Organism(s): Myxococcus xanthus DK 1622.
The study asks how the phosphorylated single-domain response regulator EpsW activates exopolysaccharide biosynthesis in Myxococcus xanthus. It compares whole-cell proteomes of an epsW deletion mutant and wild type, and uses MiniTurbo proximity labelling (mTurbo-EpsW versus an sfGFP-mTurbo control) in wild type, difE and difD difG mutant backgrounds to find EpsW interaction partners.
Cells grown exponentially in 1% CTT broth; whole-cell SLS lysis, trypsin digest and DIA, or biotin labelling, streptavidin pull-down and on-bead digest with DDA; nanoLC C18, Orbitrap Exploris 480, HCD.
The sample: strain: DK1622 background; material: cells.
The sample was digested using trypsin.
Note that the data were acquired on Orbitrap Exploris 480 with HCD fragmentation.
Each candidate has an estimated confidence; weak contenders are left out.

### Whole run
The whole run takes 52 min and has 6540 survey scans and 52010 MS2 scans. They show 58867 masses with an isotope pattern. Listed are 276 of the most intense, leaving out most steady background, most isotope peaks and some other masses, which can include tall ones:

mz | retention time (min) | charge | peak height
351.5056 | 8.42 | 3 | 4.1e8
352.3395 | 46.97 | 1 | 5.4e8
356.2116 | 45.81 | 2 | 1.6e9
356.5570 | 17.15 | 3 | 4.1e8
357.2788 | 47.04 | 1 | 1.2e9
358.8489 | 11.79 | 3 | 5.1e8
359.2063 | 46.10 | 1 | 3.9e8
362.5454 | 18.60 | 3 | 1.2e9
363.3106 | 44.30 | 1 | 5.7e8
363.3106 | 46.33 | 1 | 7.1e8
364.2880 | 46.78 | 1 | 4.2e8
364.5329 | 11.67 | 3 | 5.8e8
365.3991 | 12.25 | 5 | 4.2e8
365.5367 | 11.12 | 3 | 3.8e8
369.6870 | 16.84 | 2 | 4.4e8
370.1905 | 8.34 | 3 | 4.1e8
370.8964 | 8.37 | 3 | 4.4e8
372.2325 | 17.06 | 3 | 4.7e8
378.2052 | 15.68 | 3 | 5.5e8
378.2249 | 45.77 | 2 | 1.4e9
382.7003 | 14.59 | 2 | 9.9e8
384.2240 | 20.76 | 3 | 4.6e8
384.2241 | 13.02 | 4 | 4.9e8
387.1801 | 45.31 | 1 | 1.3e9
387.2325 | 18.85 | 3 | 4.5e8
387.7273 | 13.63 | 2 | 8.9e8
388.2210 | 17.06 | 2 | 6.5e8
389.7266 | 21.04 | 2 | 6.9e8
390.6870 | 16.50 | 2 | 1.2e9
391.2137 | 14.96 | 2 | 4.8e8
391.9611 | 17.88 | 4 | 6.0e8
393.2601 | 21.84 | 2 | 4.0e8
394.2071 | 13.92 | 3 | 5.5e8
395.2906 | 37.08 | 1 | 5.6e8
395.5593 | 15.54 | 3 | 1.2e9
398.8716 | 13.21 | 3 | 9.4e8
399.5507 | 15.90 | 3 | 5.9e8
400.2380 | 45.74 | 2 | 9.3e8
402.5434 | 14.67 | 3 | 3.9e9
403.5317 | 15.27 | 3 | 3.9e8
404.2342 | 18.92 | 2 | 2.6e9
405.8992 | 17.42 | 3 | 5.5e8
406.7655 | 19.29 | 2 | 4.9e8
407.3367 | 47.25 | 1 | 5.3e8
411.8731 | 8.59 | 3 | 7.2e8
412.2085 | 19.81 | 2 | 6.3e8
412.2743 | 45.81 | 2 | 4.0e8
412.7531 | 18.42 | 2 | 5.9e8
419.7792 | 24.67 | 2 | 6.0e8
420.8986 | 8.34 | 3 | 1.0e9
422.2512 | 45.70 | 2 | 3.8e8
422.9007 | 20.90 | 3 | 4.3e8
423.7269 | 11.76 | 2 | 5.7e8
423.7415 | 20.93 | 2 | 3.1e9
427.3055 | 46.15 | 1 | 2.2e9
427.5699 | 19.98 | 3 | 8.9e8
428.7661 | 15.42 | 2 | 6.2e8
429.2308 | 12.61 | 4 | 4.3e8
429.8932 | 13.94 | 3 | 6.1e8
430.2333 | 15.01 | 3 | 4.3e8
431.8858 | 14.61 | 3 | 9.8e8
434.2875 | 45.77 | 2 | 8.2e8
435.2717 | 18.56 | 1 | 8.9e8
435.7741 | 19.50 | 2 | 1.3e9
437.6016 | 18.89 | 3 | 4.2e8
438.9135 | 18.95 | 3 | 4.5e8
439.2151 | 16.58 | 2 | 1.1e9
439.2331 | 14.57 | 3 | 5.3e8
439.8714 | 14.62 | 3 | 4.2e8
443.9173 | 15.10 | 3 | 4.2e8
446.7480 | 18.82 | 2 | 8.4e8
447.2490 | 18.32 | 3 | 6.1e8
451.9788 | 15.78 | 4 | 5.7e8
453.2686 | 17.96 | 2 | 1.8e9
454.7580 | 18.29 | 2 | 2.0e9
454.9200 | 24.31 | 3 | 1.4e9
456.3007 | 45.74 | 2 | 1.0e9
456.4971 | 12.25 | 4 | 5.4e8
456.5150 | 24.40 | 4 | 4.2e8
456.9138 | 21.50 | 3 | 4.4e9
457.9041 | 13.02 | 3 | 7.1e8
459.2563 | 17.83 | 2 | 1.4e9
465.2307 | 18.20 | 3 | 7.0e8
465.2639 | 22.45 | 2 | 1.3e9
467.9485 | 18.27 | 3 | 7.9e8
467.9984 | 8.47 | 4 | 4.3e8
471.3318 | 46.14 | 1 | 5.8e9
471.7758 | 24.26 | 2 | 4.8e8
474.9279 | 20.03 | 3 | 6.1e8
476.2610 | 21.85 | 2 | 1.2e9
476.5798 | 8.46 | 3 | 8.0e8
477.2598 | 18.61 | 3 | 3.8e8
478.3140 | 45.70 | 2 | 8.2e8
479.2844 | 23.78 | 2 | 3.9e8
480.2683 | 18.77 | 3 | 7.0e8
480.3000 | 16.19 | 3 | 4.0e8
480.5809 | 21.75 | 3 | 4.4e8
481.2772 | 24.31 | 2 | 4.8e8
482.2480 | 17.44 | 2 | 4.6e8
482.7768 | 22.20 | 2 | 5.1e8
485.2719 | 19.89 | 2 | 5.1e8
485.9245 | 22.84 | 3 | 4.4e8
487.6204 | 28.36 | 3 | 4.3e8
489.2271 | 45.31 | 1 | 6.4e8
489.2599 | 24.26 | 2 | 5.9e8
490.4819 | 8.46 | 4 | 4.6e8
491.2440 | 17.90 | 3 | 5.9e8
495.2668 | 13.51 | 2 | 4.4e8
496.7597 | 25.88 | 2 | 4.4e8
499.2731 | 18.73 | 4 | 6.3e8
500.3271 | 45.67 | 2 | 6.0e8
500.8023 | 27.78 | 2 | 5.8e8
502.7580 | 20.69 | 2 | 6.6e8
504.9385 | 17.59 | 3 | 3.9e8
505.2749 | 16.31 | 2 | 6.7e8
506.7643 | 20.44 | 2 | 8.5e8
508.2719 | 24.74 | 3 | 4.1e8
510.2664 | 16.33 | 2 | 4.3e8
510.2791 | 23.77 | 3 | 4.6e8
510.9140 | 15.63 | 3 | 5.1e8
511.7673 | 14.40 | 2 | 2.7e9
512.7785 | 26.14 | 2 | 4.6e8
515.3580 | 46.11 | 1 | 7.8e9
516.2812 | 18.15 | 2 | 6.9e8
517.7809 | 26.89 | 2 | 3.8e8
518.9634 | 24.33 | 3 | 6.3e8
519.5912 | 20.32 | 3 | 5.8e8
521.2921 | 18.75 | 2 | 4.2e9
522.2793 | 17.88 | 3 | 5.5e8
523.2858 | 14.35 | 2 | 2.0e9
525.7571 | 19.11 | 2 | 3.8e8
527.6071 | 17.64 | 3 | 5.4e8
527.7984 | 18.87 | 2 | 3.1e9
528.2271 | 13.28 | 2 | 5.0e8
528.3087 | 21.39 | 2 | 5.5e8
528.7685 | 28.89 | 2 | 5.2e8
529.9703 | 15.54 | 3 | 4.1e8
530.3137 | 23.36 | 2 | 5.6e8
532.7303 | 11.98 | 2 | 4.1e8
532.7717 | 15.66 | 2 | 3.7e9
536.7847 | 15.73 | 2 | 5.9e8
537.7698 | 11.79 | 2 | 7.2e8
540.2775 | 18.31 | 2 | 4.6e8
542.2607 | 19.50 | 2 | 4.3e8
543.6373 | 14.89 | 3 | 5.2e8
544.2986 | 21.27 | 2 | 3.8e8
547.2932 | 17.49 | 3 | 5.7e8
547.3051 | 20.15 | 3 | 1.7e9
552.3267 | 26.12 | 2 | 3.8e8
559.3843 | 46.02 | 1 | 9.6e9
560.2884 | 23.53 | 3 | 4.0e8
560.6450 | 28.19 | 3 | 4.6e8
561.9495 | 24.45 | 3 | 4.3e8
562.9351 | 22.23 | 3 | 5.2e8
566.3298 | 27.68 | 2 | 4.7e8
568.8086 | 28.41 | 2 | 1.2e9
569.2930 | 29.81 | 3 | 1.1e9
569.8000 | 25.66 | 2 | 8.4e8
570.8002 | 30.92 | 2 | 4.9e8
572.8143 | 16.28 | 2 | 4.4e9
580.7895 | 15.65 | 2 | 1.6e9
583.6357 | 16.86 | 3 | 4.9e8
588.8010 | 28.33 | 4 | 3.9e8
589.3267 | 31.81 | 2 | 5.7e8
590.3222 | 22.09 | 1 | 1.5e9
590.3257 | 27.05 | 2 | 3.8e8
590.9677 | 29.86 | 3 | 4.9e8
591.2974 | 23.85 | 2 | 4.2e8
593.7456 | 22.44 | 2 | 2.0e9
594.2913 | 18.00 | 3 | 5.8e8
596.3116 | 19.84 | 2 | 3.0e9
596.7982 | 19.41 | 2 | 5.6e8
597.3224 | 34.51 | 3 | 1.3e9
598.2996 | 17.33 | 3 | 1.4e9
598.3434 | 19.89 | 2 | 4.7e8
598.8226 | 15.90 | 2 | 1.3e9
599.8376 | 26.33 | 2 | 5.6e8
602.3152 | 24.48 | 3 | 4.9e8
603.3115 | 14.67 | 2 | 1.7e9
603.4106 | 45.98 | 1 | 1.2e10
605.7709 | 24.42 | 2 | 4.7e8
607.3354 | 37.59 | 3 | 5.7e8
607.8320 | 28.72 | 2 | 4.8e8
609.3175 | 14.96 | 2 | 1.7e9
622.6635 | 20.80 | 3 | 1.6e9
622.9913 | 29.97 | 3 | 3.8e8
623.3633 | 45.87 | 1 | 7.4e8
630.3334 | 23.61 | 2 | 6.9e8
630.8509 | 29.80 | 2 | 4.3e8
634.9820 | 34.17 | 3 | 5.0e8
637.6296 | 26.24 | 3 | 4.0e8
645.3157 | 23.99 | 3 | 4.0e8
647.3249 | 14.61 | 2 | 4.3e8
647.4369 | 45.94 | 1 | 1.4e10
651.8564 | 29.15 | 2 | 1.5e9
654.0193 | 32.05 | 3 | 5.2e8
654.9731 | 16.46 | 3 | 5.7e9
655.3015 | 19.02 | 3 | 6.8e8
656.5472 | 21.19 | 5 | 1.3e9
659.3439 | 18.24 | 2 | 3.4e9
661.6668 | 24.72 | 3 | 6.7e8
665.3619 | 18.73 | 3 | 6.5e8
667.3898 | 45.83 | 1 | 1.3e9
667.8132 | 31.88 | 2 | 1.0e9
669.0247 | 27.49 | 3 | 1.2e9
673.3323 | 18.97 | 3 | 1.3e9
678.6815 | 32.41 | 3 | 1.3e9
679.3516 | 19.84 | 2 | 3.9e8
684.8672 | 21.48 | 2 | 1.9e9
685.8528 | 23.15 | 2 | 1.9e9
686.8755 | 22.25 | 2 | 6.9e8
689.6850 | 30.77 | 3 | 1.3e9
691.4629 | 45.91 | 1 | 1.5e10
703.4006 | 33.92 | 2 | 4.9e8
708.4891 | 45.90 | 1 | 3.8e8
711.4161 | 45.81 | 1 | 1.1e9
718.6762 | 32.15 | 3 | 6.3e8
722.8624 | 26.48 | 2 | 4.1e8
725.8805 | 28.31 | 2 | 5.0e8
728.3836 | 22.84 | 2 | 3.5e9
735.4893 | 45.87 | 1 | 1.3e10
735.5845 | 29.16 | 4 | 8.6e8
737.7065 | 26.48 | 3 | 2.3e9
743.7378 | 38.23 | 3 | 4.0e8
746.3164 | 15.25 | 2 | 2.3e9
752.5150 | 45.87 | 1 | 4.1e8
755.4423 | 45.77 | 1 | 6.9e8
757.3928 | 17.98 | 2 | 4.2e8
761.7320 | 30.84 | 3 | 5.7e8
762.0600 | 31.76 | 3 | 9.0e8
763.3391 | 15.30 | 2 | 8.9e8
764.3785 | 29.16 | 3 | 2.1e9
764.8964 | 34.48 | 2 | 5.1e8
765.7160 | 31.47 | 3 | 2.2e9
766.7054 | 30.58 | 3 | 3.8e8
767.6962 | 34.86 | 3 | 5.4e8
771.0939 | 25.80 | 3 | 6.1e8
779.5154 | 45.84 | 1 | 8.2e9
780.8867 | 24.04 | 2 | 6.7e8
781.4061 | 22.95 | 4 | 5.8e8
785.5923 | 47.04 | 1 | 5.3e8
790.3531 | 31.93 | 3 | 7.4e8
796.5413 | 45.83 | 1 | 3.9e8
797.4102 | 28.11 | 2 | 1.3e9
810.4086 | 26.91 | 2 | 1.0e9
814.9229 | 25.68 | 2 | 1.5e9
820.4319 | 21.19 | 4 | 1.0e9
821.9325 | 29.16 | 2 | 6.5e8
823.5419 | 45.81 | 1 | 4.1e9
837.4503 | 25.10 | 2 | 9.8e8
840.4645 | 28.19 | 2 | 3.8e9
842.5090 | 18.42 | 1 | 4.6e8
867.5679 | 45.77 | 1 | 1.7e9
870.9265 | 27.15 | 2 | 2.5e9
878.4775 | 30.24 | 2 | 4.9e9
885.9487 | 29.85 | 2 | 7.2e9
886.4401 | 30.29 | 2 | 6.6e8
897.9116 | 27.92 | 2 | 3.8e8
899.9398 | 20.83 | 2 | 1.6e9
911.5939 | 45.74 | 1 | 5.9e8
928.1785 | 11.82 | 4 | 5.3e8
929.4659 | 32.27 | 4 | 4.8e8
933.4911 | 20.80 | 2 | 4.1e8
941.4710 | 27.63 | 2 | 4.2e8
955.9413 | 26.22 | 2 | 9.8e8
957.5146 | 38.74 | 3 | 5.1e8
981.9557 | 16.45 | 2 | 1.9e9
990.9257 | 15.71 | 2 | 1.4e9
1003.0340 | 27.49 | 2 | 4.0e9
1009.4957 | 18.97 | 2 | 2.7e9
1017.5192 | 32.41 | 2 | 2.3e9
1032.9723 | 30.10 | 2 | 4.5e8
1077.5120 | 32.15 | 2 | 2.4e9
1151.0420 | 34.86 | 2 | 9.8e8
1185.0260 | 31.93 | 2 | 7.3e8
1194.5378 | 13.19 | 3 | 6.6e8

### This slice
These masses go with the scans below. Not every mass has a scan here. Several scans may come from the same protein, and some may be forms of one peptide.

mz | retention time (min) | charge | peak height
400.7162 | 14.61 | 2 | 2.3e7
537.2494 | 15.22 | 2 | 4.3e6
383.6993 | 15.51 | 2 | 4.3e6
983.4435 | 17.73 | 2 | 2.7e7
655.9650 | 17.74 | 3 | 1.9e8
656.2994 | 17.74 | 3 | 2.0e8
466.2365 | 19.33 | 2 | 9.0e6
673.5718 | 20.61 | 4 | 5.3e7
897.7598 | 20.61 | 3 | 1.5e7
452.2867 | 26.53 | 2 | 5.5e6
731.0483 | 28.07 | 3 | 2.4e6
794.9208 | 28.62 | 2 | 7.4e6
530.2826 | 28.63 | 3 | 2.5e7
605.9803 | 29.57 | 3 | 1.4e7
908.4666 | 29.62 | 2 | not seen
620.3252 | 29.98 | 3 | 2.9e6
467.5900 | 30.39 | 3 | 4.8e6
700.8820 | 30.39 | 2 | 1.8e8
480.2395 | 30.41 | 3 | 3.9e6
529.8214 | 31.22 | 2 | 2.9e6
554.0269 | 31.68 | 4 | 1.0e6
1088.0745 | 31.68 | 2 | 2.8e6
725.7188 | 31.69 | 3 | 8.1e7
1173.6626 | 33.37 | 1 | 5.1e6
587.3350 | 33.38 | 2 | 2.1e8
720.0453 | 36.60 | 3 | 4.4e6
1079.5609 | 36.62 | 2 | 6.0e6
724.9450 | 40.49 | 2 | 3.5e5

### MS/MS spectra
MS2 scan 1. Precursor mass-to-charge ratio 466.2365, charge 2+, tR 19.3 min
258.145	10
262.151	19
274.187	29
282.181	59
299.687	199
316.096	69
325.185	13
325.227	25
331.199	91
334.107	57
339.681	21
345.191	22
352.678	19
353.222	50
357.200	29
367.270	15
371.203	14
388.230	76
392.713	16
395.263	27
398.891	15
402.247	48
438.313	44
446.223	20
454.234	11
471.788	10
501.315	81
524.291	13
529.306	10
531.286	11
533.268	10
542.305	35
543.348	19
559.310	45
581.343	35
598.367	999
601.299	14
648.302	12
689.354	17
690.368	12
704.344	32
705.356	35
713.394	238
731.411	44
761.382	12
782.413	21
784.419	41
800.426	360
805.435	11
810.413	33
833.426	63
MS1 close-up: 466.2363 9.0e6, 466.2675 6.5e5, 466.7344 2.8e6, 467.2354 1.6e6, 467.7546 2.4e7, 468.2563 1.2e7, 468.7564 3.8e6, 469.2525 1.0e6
Likeliest peptide: MSDPLNVR, near certain, 99%
Interpreted peaks: 274.187: y2, 299.687: y5²⁺, 316.096: b3-H2O, 325.185: PLN internal, 334.107: b3, 357.200: y6²⁺, 371.203: y3-NH3, 388.230: y3, 501.315: y4, 581.343: y5-NH3, 598.367: y5, 713.394: y6, 782.413: y7-H2O, 800.426: y7

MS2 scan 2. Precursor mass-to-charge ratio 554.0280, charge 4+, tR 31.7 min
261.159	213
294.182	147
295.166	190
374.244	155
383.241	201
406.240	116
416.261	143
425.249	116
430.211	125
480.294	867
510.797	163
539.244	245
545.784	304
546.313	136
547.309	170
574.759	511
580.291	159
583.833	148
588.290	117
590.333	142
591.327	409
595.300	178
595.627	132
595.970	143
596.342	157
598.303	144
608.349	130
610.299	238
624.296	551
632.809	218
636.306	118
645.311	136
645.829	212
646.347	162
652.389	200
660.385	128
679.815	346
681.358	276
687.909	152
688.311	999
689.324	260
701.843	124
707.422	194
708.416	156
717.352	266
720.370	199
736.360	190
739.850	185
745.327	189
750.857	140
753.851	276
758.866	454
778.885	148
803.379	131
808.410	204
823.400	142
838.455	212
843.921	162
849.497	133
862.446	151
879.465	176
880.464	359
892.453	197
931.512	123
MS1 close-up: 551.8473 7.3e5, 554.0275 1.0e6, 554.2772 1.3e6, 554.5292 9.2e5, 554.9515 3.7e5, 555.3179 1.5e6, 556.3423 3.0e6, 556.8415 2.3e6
Likeliest peptide: QLGMPAVNLDAVQMVQPHVK and a calcium ion in place of two protons (+37.947 Da), position not fixed by the fragments, very likely, 90%
Interpreted peaks: 383.241: y3, 430.211: b4, 480.294: y4, 580.291: b6-H2O, 591.327: y5-NH3, 595.300: y16³⁺, 598.303: b6, 608.349: y5, 636.306: y11-H2O²⁺, 645.311: y11²⁺, 701.843: y12²⁺, 707.422: y6, 758.866: y13²⁺, 808.410: y14²⁺, 838.455: y7, 843.921: y15²⁺, 892.453: y16²⁺

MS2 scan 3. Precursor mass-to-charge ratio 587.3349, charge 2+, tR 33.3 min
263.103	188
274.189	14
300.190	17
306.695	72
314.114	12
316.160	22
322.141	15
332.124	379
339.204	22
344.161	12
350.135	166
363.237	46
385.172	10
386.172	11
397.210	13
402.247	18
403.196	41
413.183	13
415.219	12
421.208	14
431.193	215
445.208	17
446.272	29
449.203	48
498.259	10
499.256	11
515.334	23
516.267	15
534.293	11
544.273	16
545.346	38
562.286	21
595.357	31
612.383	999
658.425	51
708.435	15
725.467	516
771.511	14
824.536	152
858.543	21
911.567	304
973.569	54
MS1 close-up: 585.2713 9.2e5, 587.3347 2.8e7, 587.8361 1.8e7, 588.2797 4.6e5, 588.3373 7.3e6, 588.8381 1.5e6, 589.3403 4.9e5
Likeliest peptide: DFSVLPLQVR, near certain, 99%
Interpreted peaks: 263.103: b2, 274.189: y2, 300.190: SVL internal, 306.695: y5²⁺, 322.141: a3, 332.124: b3-H2O, 339.204: PLQ internal, 350.135: b3, 363.237: y6²⁺, 402.247: y3, 421.208: a4, 431.193: b4-H2O, 449.203: b4, 515.334: y4, 534.293: a5, 544.273: b5-H2O, 562.286: b5, 595.357: y5-NH3, 612.383: y5, 708.435: y6-NH3, 725.467: y6, 824.536: y7, 911.567: y8
Apparently also in the isolation window: SLDSLLVGTLR (2+), giving 446.272: y4, 516.267: b5, 658.425: y6, 771.511: y7, 858.543: y8, 973.569: y9

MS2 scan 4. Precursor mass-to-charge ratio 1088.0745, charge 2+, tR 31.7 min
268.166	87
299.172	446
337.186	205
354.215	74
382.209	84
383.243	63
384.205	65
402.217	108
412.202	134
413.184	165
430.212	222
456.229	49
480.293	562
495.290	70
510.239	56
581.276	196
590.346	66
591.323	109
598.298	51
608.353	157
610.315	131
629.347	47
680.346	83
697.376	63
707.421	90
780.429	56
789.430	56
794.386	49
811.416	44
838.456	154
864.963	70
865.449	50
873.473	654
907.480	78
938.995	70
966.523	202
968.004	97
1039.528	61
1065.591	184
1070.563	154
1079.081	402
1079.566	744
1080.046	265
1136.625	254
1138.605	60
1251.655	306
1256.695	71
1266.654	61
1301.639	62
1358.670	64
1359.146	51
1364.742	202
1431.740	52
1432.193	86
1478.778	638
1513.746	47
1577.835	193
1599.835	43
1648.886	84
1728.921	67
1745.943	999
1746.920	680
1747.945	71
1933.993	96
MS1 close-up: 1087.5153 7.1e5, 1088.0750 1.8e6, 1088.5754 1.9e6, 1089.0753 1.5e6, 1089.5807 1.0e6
Compared with scan 2, the neutral mass is about 37.95 Da lighter. The peaks in common include that scan's b4, b6, y3, y4, y5, y6 and y7. Moved by the same mass, divided by the ion's charge: that scan's y14²⁺ to 789.430, y16²⁺ to 873.473.
Likeliest peptide: QLGMPAVNLDAVQMVQPHVK, near certain, 99%
Interpreted peaks: 268.166: PAV internal, 299.172: b3, 382.209: PAVN internal, 383.243: y3, 402.217: a4, 412.202: b4-H2O, 413.184: b4-NH3, 430.212: b4, 456.229: MVQP internal, 480.293: y4, 495.290: PAVNL internal, 510.239: b5-NH3, 581.276: b6-NH3, 591.323: y5-NH3, 598.298: b6, 608.353: y5, 680.346: b7-NH3, 697.376: b7, 707.421: y6, 780.429: y14-H2O²⁺, 789.430: y14²⁺, 794.386: b8-NH3, 811.416: b8, 838.456: y7, 864.963: y16-NH3²⁺, 873.473: y16²⁺, 907.480: b9-NH3, 938.995: y17²⁺, 966.523: y8, 1039.528: b10, 1065.591: y9, 1079.081: precursor-H2O²⁺, 1079.566: precursor-NH3²⁺, 1136.625: y10, 1251.655: y11, 1364.742: y12, 1478.778: y13, 1577.835: y14, 1648.886: y15, 1728.921: y16-NH3, 1745.943: y16, 1933.993: y18

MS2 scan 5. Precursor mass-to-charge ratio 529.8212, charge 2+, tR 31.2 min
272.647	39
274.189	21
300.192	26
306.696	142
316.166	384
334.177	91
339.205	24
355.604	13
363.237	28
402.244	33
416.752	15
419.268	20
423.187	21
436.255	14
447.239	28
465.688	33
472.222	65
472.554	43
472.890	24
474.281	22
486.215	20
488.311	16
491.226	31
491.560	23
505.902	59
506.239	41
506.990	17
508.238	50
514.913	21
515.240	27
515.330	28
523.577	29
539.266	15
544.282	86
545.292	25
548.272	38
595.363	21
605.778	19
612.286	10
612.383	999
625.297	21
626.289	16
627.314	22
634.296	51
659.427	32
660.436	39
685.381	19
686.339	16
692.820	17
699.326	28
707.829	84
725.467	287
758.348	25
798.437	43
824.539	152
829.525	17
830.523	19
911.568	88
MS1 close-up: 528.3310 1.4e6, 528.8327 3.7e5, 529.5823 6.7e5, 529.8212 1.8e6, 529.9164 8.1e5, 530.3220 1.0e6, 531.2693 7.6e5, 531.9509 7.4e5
Compared with scan 3, the neutral mass is about 115.03 Da lighter. Shared peaks include scan 3's y3, y4, y5, y5²⁺, y6, y6²⁺, y7 and y8. Moved by the same mass: scan 3's b4 to 334.177 (b3 here).
Likeliest peptide: FSVLPLQVR, near certain, 99%
Interpreted peaks: 274.189: y2, 300.192: SVL internal, 306.696: y5²⁺, 316.166: b3-H2O, 334.177: b3, 339.205: PLQ internal, 363.237: y6²⁺, 402.244: y3, 515.330: y4, 612.383: y5, 725.467: y6, 824.539: y7, 911.568: y8

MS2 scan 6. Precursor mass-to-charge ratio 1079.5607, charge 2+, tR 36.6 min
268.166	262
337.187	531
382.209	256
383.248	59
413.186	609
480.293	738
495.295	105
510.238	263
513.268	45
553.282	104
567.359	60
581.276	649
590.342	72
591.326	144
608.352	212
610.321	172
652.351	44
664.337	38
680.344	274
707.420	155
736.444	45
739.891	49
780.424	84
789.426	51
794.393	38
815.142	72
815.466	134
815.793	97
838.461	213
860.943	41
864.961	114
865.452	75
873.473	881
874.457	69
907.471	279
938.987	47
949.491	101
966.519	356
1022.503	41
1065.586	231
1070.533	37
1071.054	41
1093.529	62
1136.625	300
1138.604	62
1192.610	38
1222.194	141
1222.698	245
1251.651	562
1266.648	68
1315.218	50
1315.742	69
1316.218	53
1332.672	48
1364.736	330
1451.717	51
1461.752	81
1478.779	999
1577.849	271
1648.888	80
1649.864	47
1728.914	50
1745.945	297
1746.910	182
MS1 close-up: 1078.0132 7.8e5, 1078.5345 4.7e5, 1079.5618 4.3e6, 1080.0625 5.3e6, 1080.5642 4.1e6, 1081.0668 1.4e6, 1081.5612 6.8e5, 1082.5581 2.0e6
Relative to scan 4, the neutral mass is about 17.03 Da lighter. Recurring here: scan 4's y12, y13, y14, y14²⁺, y15, y16, y16²⁺ and y17²⁺. Moved by the same mass: that scan's b4 to 413.186, b6 to 581.276, b7 to 680.344, b8 to 794.393, b10 to 1022.503.
Likeliest peptide: (-17.03)-QLGMPAVNLDAVQMVQPHVK, near certain, 99%
Interpreted peaks: 268.166: PAV internal, 382.209: PAVN internal, 413.186: b4, 480.293: y4, 495.295: PAVNL internal, 510.238: b5, 553.282: a6, 581.276: b6, 591.326: y5-NH3, 608.352: y5, 610.321: PAVNLD internal, 652.351: a7, 680.344: b7, 707.420: y6, 739.891: y13²⁺, 780.424: y14-H2O²⁺, 789.426: y14²⁺, 794.393: b8, 838.461: y7, 864.961: y16-NH3²⁺, 873.473: y16²⁺, 907.471: b9, 938.987: y17²⁺, 949.491: y8-NH3, 966.519: y8, 1022.503: b10, 1065.586: y9, 1071.054: precursor-NH3²⁺, 1093.529: b11, 1136.625: y10, 1192.610: b12, 1251.651: y11, 1364.736: y12, 1461.752: y13-NH3, 1478.779: y13, 1577.849: y14, 1648.888: y15, 1728.914: y16-NH3, 1745.945: y16

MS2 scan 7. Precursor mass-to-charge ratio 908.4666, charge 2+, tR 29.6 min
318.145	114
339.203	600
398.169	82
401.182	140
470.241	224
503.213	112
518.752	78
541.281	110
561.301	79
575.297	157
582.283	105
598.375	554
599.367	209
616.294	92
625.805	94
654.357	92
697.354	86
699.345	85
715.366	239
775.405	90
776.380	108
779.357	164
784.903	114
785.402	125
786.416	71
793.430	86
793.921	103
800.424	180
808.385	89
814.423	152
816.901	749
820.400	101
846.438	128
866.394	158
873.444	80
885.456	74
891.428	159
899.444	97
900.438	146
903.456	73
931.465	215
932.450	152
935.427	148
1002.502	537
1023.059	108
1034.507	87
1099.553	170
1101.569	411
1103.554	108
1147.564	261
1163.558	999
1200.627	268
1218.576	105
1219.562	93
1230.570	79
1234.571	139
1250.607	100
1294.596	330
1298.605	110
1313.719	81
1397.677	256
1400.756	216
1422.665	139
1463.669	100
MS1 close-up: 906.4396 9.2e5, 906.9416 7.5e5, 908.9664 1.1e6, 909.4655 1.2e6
Relative to scan 1, the neutral mass is about 884.46 Da heavier. Recurring here: scan 1's y5 and y7. Shifted by that mass: scan 1's b3 to 1218.576 (b12 here).
Likeliest peptide: DDGKSLVVAMSDPLNVR, near certain, 99%
Interpreted peaks: 398.169: b4-H2O, 503.213: b5, 598.375: y5, 616.294: b6, 697.354: b7-H2O, 715.366: b7, 793.430: y15²⁺, 800.424: y7, 814.423: b8, 885.456: b9, 931.465: y8, 1002.502: y9, 1101.569: y10, 1103.554: b11, 1200.627: y11, 1218.576: b12, 1298.605: b13-NH3, 1313.719: y12, 1400.756: y13
Apparently also in the isolation window: AIPIQMPSLSPTM(+15.99)TEGK (2+), giving 779.357: y7, 866.394: y8, 1163.558: y11, 1294.596: y12, 1422.665: y13

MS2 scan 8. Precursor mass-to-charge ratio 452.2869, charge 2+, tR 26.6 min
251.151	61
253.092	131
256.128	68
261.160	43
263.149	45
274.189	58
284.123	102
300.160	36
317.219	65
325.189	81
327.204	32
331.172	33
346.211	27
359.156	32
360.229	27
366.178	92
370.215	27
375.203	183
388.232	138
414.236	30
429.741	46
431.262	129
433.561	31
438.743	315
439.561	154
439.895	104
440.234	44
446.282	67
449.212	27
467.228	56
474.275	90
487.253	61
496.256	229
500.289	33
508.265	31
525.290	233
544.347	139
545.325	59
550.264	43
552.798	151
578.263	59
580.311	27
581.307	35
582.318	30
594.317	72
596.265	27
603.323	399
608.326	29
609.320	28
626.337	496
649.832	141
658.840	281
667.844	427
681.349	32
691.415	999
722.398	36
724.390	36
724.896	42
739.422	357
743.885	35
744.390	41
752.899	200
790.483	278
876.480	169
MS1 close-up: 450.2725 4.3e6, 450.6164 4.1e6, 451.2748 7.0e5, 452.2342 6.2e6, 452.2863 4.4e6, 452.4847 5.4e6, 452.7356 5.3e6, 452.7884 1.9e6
Likeliest peptide: IVFLNVAK, near certain, 99%
Interpreted peaks: 317.219: y3, 327.204: LNV internal, 346.211: y6²⁺, 360.229: b3, 375.203: FLN internal, 414.236: y4-NH3, 431.262: y4, 474.275: VFLN internal, 544.347: y5, 691.415: y6, 790.483: y7

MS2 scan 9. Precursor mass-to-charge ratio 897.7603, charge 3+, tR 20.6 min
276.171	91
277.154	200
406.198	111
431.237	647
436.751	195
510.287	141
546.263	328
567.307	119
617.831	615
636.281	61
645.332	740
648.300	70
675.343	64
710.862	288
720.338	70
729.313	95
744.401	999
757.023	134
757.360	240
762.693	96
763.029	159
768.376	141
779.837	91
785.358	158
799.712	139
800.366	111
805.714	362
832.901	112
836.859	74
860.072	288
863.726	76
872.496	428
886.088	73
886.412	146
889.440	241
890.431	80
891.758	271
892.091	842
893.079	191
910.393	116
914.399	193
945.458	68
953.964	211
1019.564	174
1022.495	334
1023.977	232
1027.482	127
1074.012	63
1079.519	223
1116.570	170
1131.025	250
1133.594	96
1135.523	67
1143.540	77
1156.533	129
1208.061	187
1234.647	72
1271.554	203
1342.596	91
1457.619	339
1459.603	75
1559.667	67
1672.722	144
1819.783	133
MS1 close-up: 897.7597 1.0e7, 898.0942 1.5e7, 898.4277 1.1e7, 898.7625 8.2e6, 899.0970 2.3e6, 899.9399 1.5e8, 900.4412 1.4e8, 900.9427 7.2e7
Likeliest peptide: IYEQNHELEDADTNFKVVDAQGR, near certain, 99%
Interpreted peaks: 276.171: FK internal, 277.154: b2, 406.198: b3, 431.237: y4, 436.751: y8²⁺, 510.287: y9²⁺, 546.263: y5, 567.307: y10²⁺, 617.831: y11²⁺, 636.281: b10²⁺, 645.332: y6, 648.300: b5, 675.343: y12²⁺, 710.862: y13²⁺, 729.313: b12²⁺, 744.401: y7, 757.360: a6, 762.693: y20³⁺, 763.029: y20³⁺+i, 768.376: y14²⁺, 779.837: b13²⁺, 785.358: b6, 805.714: y21³⁺, 832.901: y15²⁺, 836.859: b14²⁺, 860.072: y22³⁺, 872.496: y8, 886.412: a7, 889.440: y16²⁺, 891.758: precursor-H2O³⁺, 892.091: precursor-NH3³⁺, 910.393: b15²⁺, 914.399: b7, 953.964: y17²⁺, 1019.564: y9, 1022.495: y18²⁺, 1023.977: b17²⁺, 1027.482: b8, 1079.519: y19²⁺, 1131.025: b19²⁺, 1143.540: y20²⁺, 1156.533: b9, 1208.061: y21²⁺, 1234.647: y11, 1271.554: b10, 1342.596: b11, 1457.619: b12, 1672.722: b14, 1819.783: b15

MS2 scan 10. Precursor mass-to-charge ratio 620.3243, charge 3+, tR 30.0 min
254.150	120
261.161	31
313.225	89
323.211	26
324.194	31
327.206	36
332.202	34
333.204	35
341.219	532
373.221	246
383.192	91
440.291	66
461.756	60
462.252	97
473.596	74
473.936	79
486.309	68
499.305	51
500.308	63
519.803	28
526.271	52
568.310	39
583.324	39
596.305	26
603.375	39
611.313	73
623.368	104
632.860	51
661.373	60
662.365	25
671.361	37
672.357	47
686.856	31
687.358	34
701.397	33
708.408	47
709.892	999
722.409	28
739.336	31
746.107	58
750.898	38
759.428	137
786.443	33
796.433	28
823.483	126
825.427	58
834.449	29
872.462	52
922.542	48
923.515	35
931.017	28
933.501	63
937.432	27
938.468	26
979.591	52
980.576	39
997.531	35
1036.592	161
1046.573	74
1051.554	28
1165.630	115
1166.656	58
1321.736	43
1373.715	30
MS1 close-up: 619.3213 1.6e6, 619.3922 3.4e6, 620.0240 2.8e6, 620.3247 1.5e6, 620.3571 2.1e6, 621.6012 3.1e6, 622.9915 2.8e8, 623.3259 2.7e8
Likeliest peptide: not identified
A peptide near this m/z would explain some peaks: NLLVPGVEGGVTVHIPTR (3+), giving 341.219: b3, 373.221: y3, 823.483: y7, 922.542: y8, 1036.592: y10, 1165.630: y11

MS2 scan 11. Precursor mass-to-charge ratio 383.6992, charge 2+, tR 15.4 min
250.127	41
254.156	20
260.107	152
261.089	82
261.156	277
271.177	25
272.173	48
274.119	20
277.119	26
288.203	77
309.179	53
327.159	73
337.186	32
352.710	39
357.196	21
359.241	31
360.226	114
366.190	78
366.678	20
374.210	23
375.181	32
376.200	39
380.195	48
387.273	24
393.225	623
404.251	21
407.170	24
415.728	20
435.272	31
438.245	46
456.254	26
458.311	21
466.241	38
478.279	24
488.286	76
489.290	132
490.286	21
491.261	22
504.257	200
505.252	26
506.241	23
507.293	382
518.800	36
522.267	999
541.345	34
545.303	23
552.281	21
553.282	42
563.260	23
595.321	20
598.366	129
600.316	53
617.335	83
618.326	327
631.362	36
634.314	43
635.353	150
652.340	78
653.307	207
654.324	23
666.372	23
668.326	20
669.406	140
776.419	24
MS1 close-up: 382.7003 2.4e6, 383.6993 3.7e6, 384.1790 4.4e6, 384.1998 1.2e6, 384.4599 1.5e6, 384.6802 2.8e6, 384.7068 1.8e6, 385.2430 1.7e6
Likeliest peptide: MQFVGGK, near certain, 99%
Interpreted peaks: 260.107: b2, 261.156: y3, 360.226: y4, 375.181: precursor-NH3²⁺, 407.170: b3, 506.241: b4, 507.293: y5, 563.260: b5, 618.326: y6-NH3, 635.353: y6

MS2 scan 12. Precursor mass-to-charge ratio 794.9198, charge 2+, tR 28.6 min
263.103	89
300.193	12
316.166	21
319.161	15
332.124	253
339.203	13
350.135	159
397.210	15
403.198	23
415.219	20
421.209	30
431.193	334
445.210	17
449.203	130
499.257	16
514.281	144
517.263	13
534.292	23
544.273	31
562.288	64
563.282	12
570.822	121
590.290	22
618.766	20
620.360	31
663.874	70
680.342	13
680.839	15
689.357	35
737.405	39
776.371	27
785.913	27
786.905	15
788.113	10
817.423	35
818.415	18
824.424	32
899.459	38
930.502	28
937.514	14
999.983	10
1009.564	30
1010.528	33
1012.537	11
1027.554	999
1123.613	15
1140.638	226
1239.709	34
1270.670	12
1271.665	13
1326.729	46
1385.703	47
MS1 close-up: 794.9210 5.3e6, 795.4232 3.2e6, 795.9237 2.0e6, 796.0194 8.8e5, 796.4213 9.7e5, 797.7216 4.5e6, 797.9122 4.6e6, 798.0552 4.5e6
Compared with scan 3, this peptide measures about 415.17 Da heavier. Recurring here: scan 3's b2, b3, b4 and b5. Moved by the same mass, divided by the ion's charge: that scan's y2 to 689.357 (y6 here), y3 to 817.423 (y7 here), y4 to 930.502 (y8 here), y5 to 1027.554 (y9 here), y5²⁺ to 514.281 (y9²⁺ here).
Likeliest peptide: DFSVLPLQVRDDGK, near certain, 99%
Interpreted peaks: 263.103: b2, 300.193: SVL internal, 319.161: y3, 332.124: b3-H2O, 339.203: PLQ internal, 350.135: b3, 421.209: a4, 431.193: b4-H2O, 449.203: b4, 514.281: y9²⁺, 534.292: a5, 544.273: b5-H2O, 562.288: b5, 570.822: y10²⁺, 590.290: y5, 620.360: y11²⁺, 663.874: y12²⁺, 689.357: y6, 737.405: y13²⁺, 785.913: precursor-H2O²⁺, 817.423: y7, 930.502: y8, 1010.528: y9-NH3, 1027.554: y9, 1123.613: y10-NH3, 1140.638: y10, 1239.709: y11, 1270.670: b11, 1271.665: b11+i, 1326.729: y12, 1385.703: b12

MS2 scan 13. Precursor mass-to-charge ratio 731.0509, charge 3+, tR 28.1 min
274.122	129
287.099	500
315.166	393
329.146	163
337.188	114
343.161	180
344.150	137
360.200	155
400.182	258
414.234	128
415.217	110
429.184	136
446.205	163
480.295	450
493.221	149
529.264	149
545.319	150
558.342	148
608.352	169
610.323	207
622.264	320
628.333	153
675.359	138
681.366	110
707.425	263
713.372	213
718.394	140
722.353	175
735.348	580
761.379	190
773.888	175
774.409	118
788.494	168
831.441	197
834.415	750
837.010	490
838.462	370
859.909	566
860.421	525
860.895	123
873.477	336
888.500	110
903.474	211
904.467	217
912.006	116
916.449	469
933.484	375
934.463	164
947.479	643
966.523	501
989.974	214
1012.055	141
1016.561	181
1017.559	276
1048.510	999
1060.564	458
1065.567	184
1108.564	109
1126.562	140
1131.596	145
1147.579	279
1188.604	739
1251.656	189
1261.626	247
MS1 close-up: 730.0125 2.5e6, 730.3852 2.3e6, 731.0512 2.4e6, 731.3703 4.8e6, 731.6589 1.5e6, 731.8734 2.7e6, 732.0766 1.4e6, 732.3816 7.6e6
Relative to scan 4, this peptide measures about 16.00 Da heavier. Shared peaks include scan 4's y4, y5, y6, y7, y8, y11 and y16²⁺. Shifted by that mass: scan 4's b4 to 446.205, b7 to 713.372.
Likeliest peptide: QLGM(+15.99)PAVNLDAVQMVQPHVK, very likely, 90%
Interpreted peaks: 429.184: b4-NH3, 446.205: b4, 480.295: y4, 608.352: y5, 707.425: y6, 713.372: b7, 838.462: y7, 873.477: y16²⁺, 966.523: y8, 1108.564: b11-H2O, 1126.562: b11, 1251.656: y11

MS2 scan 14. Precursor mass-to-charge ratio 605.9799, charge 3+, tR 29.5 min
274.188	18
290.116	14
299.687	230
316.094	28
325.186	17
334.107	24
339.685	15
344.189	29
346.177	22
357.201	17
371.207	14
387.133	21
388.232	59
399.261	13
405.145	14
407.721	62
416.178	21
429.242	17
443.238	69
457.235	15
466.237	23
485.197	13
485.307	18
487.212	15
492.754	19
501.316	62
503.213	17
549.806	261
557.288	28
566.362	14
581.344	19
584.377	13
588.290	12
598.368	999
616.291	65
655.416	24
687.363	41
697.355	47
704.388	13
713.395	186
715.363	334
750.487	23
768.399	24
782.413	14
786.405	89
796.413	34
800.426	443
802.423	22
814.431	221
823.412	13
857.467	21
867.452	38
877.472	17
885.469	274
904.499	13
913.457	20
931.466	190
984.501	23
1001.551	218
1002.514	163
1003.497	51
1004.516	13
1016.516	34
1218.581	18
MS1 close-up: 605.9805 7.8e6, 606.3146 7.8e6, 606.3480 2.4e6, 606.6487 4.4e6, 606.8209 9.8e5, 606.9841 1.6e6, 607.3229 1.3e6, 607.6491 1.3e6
Same neutral mass as scan 7, in a different charge state and at about the same time. Recurring here: scan 7's b6, b7, b8, b9, y5, y7, y8 and y9.
Likeliest peptide: DDGKSLVVAMSDPLNVR, near certain, 99%
Interpreted peaks: 274.188: y2, 290.116: AMS internal, 299.687: y5²⁺, 325.186: PLN internal, 334.107: MSD internal, 357.201: y6²⁺, 371.207: y3-NH3, 388.232: y3, 399.261: SLVV internal, 405.145: AMSD internal, 407.721: b8²⁺, 416.178: b4, 443.238: b9²⁺, 457.235: y8-H2O²⁺, 466.237: y8²⁺, 485.197: b5-H2O, 492.754: y9-H2O²⁺, 501.316: y4, 503.213: b5, 581.344: y5-NH3, 598.368: y5, 616.291: b6, 687.363: a7, 697.355: b7-H2O, 713.395: y6, 715.363: b7, 782.413: y7-H2O, 796.413: b8-H2O, 800.426: y7, 814.431: b8, 867.452: b9-H2O, 885.469: b9, 913.457: y8-H2O, 931.466: y8, 984.501: y9-H2O, 1002.514: y9, 1016.516: b10

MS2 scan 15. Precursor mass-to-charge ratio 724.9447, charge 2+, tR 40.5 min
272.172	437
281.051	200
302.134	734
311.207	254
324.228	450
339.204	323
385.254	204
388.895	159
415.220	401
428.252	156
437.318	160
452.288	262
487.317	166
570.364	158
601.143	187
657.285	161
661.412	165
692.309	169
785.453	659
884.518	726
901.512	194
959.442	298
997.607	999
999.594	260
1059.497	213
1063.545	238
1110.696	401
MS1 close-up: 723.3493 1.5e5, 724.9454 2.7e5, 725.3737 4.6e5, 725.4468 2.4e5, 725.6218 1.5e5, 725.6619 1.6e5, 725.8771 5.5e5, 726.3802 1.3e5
Likeliest peptide: GAPLLLVTDLALPR, very likely, 90%
Interpreted peaks: 272.172: y2, 311.207: a4, 324.228: PLL internal, 339.204: b4, 385.254: y3, 452.288: b5, 785.453: y7, 884.518: y8, 997.607: y9, 1110.696: y10

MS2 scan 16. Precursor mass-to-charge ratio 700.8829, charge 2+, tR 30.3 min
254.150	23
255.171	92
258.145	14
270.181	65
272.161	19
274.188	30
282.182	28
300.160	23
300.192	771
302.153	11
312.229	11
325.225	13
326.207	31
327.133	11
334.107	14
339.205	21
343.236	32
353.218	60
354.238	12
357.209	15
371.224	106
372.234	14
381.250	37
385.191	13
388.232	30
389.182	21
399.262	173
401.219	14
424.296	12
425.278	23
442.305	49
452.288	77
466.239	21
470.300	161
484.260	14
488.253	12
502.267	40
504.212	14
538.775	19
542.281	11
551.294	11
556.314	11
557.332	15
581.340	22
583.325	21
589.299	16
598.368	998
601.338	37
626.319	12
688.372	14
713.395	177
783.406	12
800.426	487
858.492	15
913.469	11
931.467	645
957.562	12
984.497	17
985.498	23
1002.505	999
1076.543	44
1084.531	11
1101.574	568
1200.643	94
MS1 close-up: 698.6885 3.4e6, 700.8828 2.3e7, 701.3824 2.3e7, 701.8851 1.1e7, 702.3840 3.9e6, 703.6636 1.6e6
Relative to scan 14, the neutral mass is about 415.17 Da lighter. Recurring here: that scan's y2, y3, y5, y6, y7, y8, y8²⁺ and y9. Shifted by that mass: that scan's b7 to 300.192 (b3 here), b8 to 399.262 (b4 here), b9 to 470.300 (b5 here), b10 to 601.338 (b6 here).
Likeliest peptide: SLVVAMSDPLNVR, near certain, 99%
Interpreted peaks: 270.181: VVA internal, 274.188: y2, 282.182: b3-H2O, 300.192: b3, 302.153: VAM internal, 312.229: LVV internal, 334.107: MSD internal, 381.250: b4-H2O, 388.232: y3, 399.262: b4, 401.219: VVAM internal, 442.305: a5, 452.288: b5-H2O, 466.239: y8²⁺, 470.300: b5, 542.281: y10-H2O²⁺, 551.294: y10²⁺, 581.340: y5-NH3, 583.325: b6-H2O, 598.368: y5, 601.338: b6, 688.372: b7, 713.395: y6, 783.406: y7-NH3, 800.426: y7, 931.467: y8, 984.497: y9-H2O, 1002.505: y9, 1101.574: y10, 1200.643: y11

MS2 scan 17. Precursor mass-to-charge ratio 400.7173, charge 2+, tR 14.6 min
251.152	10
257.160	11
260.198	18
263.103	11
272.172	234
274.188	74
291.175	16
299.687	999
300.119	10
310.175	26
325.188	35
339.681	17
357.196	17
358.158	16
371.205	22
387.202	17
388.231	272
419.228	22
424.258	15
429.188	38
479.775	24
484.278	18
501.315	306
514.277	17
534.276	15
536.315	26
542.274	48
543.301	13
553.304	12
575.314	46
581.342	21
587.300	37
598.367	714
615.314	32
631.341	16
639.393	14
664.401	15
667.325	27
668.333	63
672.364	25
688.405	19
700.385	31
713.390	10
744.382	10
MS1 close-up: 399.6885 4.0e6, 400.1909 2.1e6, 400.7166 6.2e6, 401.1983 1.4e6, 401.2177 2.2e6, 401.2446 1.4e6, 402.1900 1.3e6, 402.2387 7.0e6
Relative to scan 1, the neutral mass is about 131.04 Da lighter. Shared peaks include scan 1's y2, y3, y4, y5, y5²⁺ and y6.
Likeliest peptide: SDPLNVR, near certain, 99%
Interpreted peaks: 257.160: y2-NH3, 274.188: y2, 291.175: y5-NH3²⁺, 299.687: y5²⁺, 300.119: b3, 325.188: PLN internal, 371.205: y3-NH3, 388.231: y3, 424.258: PLNV internal, 501.315: y4, 581.342: y5-NH3, 598.367: y5, 713.390: y6

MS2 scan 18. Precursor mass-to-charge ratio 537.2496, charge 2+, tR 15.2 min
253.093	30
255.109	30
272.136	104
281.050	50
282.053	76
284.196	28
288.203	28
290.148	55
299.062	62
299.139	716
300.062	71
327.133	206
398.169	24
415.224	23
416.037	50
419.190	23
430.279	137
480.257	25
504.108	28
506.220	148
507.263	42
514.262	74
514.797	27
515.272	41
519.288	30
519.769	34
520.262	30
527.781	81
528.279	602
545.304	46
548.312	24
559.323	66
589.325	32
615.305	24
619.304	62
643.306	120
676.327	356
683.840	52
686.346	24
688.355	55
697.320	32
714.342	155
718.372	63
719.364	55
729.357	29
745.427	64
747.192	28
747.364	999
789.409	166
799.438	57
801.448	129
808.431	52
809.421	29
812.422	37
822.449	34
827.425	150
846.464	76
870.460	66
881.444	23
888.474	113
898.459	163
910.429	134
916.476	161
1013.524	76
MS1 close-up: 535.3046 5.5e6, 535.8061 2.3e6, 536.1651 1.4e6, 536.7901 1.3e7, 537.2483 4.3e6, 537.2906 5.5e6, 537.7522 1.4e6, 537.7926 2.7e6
Likeliest peptide: YYAGLSEDR, near certain, 99%
Interpreted peaks: 272.136: y2-H2O, 290.148: y2, 299.139: a2, 327.133: b2, 398.169: b3, 419.190: y3, 506.220: y4, 619.304: y5, 676.327: y6, 729.357: y7-H2O, 747.364: y7, 910.429: y8

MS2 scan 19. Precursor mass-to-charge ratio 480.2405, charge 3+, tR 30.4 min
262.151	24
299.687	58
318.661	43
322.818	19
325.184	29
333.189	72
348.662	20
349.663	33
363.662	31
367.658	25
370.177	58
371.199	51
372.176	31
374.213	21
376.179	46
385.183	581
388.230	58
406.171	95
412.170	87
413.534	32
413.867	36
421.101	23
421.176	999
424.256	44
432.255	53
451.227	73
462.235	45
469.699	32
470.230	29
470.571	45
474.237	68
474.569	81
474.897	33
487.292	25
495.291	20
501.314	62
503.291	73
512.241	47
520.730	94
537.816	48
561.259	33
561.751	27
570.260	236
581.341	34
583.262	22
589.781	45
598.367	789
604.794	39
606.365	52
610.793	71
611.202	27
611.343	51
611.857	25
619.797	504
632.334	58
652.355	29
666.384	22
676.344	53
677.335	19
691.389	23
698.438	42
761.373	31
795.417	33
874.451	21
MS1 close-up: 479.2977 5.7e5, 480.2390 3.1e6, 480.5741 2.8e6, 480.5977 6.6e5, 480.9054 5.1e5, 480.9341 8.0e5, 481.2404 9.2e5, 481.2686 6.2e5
Compared with scan 16, the neutral mass is about 37.95 Da heavier. Shared peaks include scan 16's y3 and y5. Shifted by that mass, divided by the ion's charge: that scan's y10²⁺ to 570.260.
Likeliest peptide: SLVVAMSDPLNVR, carrying a calcium ion in place of two protons (+37.947 Da) at an undetermined site, very likely, 90%
Interpreted peaks: 299.687: y5²⁺, 367.658: y6-NH3²⁺, 371.199: y3-NH3, 376.179: y6²⁺, 388.230: y3, 413.534: y11³⁺, 413.867: y11³⁺+i, 424.256: PLNV internal, 451.227: y12³⁺, 474.237: precursor-H2O³⁺, 474.569: precursor-NH3³⁺, 501.314: y4, 520.730: y9²⁺, 561.259: y10-H2O²⁺, 561.751: y10-NH3²⁺, 570.260: y10²⁺, 581.341: y5-NH3, 598.367: y5, 610.793: y11-H2O²⁺, 619.797: y11²⁺, 676.344: y12²⁺

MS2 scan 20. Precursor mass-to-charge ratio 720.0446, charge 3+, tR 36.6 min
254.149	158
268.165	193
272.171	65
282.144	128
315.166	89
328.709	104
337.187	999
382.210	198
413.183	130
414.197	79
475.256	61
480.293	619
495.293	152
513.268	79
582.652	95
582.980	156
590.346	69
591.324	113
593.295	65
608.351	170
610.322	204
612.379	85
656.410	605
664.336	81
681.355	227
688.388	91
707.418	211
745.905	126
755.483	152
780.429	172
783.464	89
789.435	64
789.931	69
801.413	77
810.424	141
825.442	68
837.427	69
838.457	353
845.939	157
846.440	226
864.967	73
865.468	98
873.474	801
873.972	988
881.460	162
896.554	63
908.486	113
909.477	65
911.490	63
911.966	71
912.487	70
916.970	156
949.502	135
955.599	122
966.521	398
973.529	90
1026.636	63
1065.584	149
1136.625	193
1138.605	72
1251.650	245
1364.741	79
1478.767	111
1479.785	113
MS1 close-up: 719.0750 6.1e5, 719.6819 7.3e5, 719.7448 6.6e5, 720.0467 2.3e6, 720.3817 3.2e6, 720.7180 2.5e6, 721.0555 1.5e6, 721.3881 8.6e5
The same neutral mass as scan 6, at another charge and at about the same time. Recurring here: scan 6's y8, y9, y10, y11, y12, y13, y14²⁺ and y16²⁺.
Likeliest peptide: (-17.03)-QLGMPAVNLDAVQMVQPHVK, near certain, 99%
Interpreted peaks: 254.149: a3, 268.165: PAV internal, 282.144: b3, 382.210: PAVN internal, 413.183: b4, 414.197: NLDA internal, 475.256: y8-NH3²⁺, 480.293: y4, 495.293: PAVNL internal, 591.324: y5-NH3, 608.351: y5, 610.322: PAVNLD internal, 707.418: y6, 780.429: y14-H2O²⁺, 789.435: y14²⁺, 789.931: y14²⁺+i, 838.457: y7, 864.967: y16-NH3²⁺, 865.468: y16-NH3²⁺+i, 873.474: y16²⁺, 873.972: y16²⁺+i, 949.502: y8-NH3, 966.521: y8, 1065.584: y9, 1136.625: y10, 1251.650: y11, 1364.741: y12, 1478.767: y13
Apparently also in the isolation window: NTVFNAQAQSAASLVPSLLAR (3+), giving 315.166: b3, 656.410: y6, 955.599: y9, 1026.636: y10

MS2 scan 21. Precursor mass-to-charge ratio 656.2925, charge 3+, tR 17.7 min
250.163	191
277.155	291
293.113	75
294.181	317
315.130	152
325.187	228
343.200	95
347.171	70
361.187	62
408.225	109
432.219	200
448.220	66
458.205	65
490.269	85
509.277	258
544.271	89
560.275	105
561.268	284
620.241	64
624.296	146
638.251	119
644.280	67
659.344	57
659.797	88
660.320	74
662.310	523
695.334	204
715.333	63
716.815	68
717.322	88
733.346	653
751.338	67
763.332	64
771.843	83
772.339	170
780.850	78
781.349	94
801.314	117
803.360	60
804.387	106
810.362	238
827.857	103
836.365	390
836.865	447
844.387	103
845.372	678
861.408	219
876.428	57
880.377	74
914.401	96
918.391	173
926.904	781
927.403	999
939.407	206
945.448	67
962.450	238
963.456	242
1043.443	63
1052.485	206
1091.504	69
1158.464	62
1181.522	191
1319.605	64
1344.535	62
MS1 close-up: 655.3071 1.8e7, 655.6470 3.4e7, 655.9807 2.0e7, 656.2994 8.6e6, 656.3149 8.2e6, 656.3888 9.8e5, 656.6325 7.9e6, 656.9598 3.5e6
Likeliest peptide: IYEQNHELEDADTNFK isolated at M+1, very likely, 85%; alternatively something unlisted, long shot, 15%
Interpreted peaks: 277.155: b2, 293.113: YE internal, 294.181: y2, 408.225: y3, 509.277: y4, 624.296: y5, 659.797: y11²⁺, 695.334: y6, 716.815: y12²⁺, 717.322: y12²⁺+i, 771.843: y13-H2O²⁺, 772.339: y13-NH3²⁺, 780.850: y13²⁺, 781.349: y13²⁺+i, 810.362: y7, 827.857: b14-H2O²⁺, 836.365: y14-H2O²⁺, 836.865: b14²⁺, 845.372: y14²⁺, 914.401: b7, 918.391: y15-NH3²⁺, 926.904: y15²⁺, 927.403: y15²⁺+i, 939.407: y8, 1052.485: y9, 1181.522: y10

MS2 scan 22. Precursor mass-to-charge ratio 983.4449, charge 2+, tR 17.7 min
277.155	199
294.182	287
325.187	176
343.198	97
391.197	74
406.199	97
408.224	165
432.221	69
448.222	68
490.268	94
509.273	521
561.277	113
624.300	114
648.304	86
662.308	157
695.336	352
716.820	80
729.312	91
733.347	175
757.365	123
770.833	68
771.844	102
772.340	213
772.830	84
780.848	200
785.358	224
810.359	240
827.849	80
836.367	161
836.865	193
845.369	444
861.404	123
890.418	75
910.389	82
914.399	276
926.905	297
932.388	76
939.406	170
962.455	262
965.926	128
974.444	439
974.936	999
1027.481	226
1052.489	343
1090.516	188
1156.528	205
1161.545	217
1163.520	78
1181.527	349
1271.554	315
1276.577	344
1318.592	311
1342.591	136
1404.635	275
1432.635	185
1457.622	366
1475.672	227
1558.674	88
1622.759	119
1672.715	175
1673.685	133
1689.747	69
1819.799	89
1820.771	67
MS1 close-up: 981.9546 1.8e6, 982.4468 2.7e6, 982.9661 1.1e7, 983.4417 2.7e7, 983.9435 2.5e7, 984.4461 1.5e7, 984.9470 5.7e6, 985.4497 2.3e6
Against scan 9, the neutral mass is about 725.38 Da lighter. Recurring here: that scan's b10, b11, b12, b12²⁺, b14, b14²⁺, b15 and b15²⁺. Shifted by that mass, divided by the ion's charge: scan 9's y9 to 294.182 (y2 here), y11 to 509.273 (y4 here), y19²⁺ to 716.820 (y12²⁺ here), y20²⁺ to 780.848 (y13²⁺ here), y21²⁺ to 845.369 (y14²⁺ here).
Likeliest peptide: IYEQNHELEDADTNFK, near certain, 99%
Interpreted peaks: 277.155: b2, 294.182: y2, 391.197: y3-NH3, 406.199: b3, 408.224: y3, 509.273: y4, 624.300: y5, 648.304: b5, 695.336: y6, 716.820: y12²⁺, 729.312: b12²⁺, 757.365: a6, 770.833: b13-H2O²⁺, 771.844: y13-H2O²⁺, 772.340: y13-NH3²⁺, 780.848: y13²⁺, 785.358: b6, 810.359: y7, 827.849: b14-H2O²⁺, 836.367: y14-H2O²⁺, 836.865: b14²⁺, 845.369: y14²⁺, 910.389: b15²⁺, 914.399: b7, 926.905: y15²⁺, 939.406: y8, 974.444: precursor-H2O²⁺, 974.936: precursor-NH3²⁺, 1027.481: b8, 1052.489: y9, 1156.528: b9, 1163.520: y10-H2O, 1181.527: y10, 1271.554: b10, 1318.592: y11, 1342.591: b11, 1432.635: y12, 1457.622: b12, 1558.674: b13, 1672.715: b14, 1689.747: y14, 1819.799: b15

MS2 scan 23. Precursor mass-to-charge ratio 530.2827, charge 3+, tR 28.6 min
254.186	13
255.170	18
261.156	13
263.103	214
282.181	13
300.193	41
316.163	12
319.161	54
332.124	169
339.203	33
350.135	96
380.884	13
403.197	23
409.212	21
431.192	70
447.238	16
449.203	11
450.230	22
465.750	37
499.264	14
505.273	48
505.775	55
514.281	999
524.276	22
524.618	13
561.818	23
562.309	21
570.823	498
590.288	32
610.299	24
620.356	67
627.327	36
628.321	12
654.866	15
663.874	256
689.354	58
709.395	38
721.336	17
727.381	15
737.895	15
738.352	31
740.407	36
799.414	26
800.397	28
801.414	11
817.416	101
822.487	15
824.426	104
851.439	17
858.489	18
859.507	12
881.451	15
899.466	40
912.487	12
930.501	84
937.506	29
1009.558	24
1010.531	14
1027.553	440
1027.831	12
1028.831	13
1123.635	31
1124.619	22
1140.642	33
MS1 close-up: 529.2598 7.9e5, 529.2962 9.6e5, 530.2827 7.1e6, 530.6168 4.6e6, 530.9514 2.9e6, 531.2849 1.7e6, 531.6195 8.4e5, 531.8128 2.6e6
Same neutral mass as scan 12, in a different charge state and at about the same time. Recurring here: that scan's y7, y8, y9, y9²⁺, y10, y10²⁺, y11²⁺ and y12²⁺.
Likeliest peptide: DFSVLPLQVRDDGK, near certain, 99%
Interpreted peaks: 263.103: b2, 282.181: SVL-H2O internal, 300.193: SVL internal, 319.161: y3, 332.124: b3-H2O, 339.203: PLQ internal, 350.135: b3, 409.212: y7²⁺, 431.192: b4-H2O, 449.203: b4, 465.750: y8²⁺, 505.273: y9-H2O²⁺, 505.775: y9-H2O²⁺+i, 514.281: y9²⁺, 524.276: precursor-H2O³⁺, 561.818: y10-H2O²⁺, 562.309: y10-NH3²⁺, 570.823: y10²⁺, 590.288: y5, 620.356: y11²⁺, 627.327: b11-NH3²⁺, 654.866: y12-H2O²⁺, 663.874: y12²⁺, 689.354: y6, 709.395: PLQVRD internal, 799.414: y7-H2O, 800.397: y7-NH3, 817.416: y7, 912.487: y8-H2O, 930.501: y8, 1010.531: y9-NH3, 1027.553: y9, 1140.642: y10
Apparently also in the isolation window: QRVDQLLQYWGGK (3+), giving 261.156: y3, 447.238: y4, 499.264: b4, 610.299: y5, 738.352: y6, 740.407: b6, 851.439: y7

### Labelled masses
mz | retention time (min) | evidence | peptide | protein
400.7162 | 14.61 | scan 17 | SDPLNVR | General secretion pathway protein E, N-terminal domain protein (Q1D3E0)
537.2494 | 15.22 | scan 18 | YYAGLSEDR | HAD-superfamily subfamily IB hydrolase, TIGR01490 (Q1DC41)
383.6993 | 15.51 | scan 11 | MQFVGGK | HAD-superfamily subfamily IB hydrolase, TIGR01490 (Q1DC41)
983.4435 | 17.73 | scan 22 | IYEQNHELEDADTNFK | General secretion pathway protein E, N-terminal domain protein (Q1D3E0)
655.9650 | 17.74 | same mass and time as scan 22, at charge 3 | IYEQNHELEDADTNFK | General secretion pathway protein E, N-terminal domain protein (Q1D3E0)
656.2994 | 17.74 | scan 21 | IYEQNHELEDADTNFK isolated at M+1 | General secretion pathway protein E, N-terminal domain protein (Q1D3E0)
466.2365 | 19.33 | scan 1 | MSDPLNVR | General secretion pathway protein E, N-terminal domain protein (Q1D3E0)
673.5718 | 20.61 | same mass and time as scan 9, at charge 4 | IYEQNHELEDADTNFKVVDAQGR | General secretion pathway protein E, N-terminal domain protein (Q1D3E0)
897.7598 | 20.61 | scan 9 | IYEQNHELEDADTNFKVVDAQGR | General secretion pathway protein E, N-terminal domain protein (Q1D3E0)
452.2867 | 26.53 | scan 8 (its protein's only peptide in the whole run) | IVFLNVAK | Uncharacterized protein (A0AAE6KSP7) (rests on one peptide)
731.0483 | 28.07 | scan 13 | QLGM(+15.99)PAVNLDAVQMVQPHVK | General secretion pathway protein E, N-terminal domain protein (Q1D3E0)
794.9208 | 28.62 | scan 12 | DFSVLPLQVRDDGK | General secretion pathway protein E, N-terminal domain protein (Q1D3E0)
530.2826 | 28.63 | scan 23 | DFSVLPLQVRDDGK | General secretion pathway protein E, N-terminal domain protein (Q1D3E0)
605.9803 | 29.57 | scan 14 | DDGKSLVVAMSDPLNVR | General secretion pathway protein E, N-terminal domain protein (Q1D3E0)
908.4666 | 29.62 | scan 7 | DDGKSLVVAMSDPLNVR | General secretion pathway protein E, N-terminal domain protein (Q1D3E0)
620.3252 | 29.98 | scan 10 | not assigned | -
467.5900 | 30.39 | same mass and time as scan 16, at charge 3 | SLVVAMSDPLNVR | General secretion pathway protein E, N-terminal domain protein (Q1D3E0)
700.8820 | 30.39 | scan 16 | SLVVAMSDPLNVR | General secretion pathway protein E, N-terminal domain protein (Q1D3E0)
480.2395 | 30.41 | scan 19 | SLVVAMSDPLNVR and a calcium ion in place of two protons (+37.947 Da), position not fixed by the fragments | General secretion pathway protein E, N-terminal domain protein (Q1D3E0)
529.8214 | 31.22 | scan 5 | FSVLPLQVR | General secretion pathway protein E, N-terminal domain protein (Q1D3E0)
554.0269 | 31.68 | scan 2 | QLGMPAVNLDAVQMVQPHVK, carrying a calcium ion in place of two protons (+37.947 Da) at an undetermined site | General secretion pathway protein E, N-terminal domain protein (Q1D3E0)
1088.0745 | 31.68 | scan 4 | QLGMPAVNLDAVQMVQPHVK | General secretion pathway protein E, N-terminal domain protein (Q1D3E0)
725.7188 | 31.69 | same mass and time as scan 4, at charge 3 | QLGMPAVNLDAVQMVQPHVK | General secretion pathway protein E, N-terminal domain protein (Q1D3E0)
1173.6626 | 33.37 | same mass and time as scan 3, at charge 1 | DFSVLPLQVR | General secretion pathway protein E, N-terminal domain protein (Q1D3E0)
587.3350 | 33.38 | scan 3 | DFSVLPLQVR | General secretion pathway protein E, N-terminal domain protein (Q1D3E0)
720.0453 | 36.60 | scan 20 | (-17.03)-QLGMPAVNLDAVQMVQPHVK | General secretion pathway protein E, N-terminal domain protein (Q1D3E0)
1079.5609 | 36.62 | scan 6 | (-17.03)-QLGMPAVNLDAVQMVQPHVK | General secretion pathway protein E, N-terminal domain protein (Q1D3E0)
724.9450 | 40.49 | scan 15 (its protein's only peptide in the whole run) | GAPLLLVTDLALPR | Response regulator (Q1D4J1) (rests on one peptide)

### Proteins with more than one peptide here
- Scans 1, 2, 3, 4, 5, 6, 7, 9, 12, 13, 14, 16, 17, 19, 20, 21, 22 and 23: 10 peptides of General secretion pathway protein E, N-terminal domain protein (MXAN_4667, Q1D3E0). These scans cover residues 57-76, 86-112 and 142-164 of its 251 residues.
- Scans 11 and 18: 2 peptides of HAD-superfamily subfamily IB hydrolase, TIGR01490 (MXAN_1530, Q1DC41). These scans cover residues 68-76 and 139-145 of its 221 residues.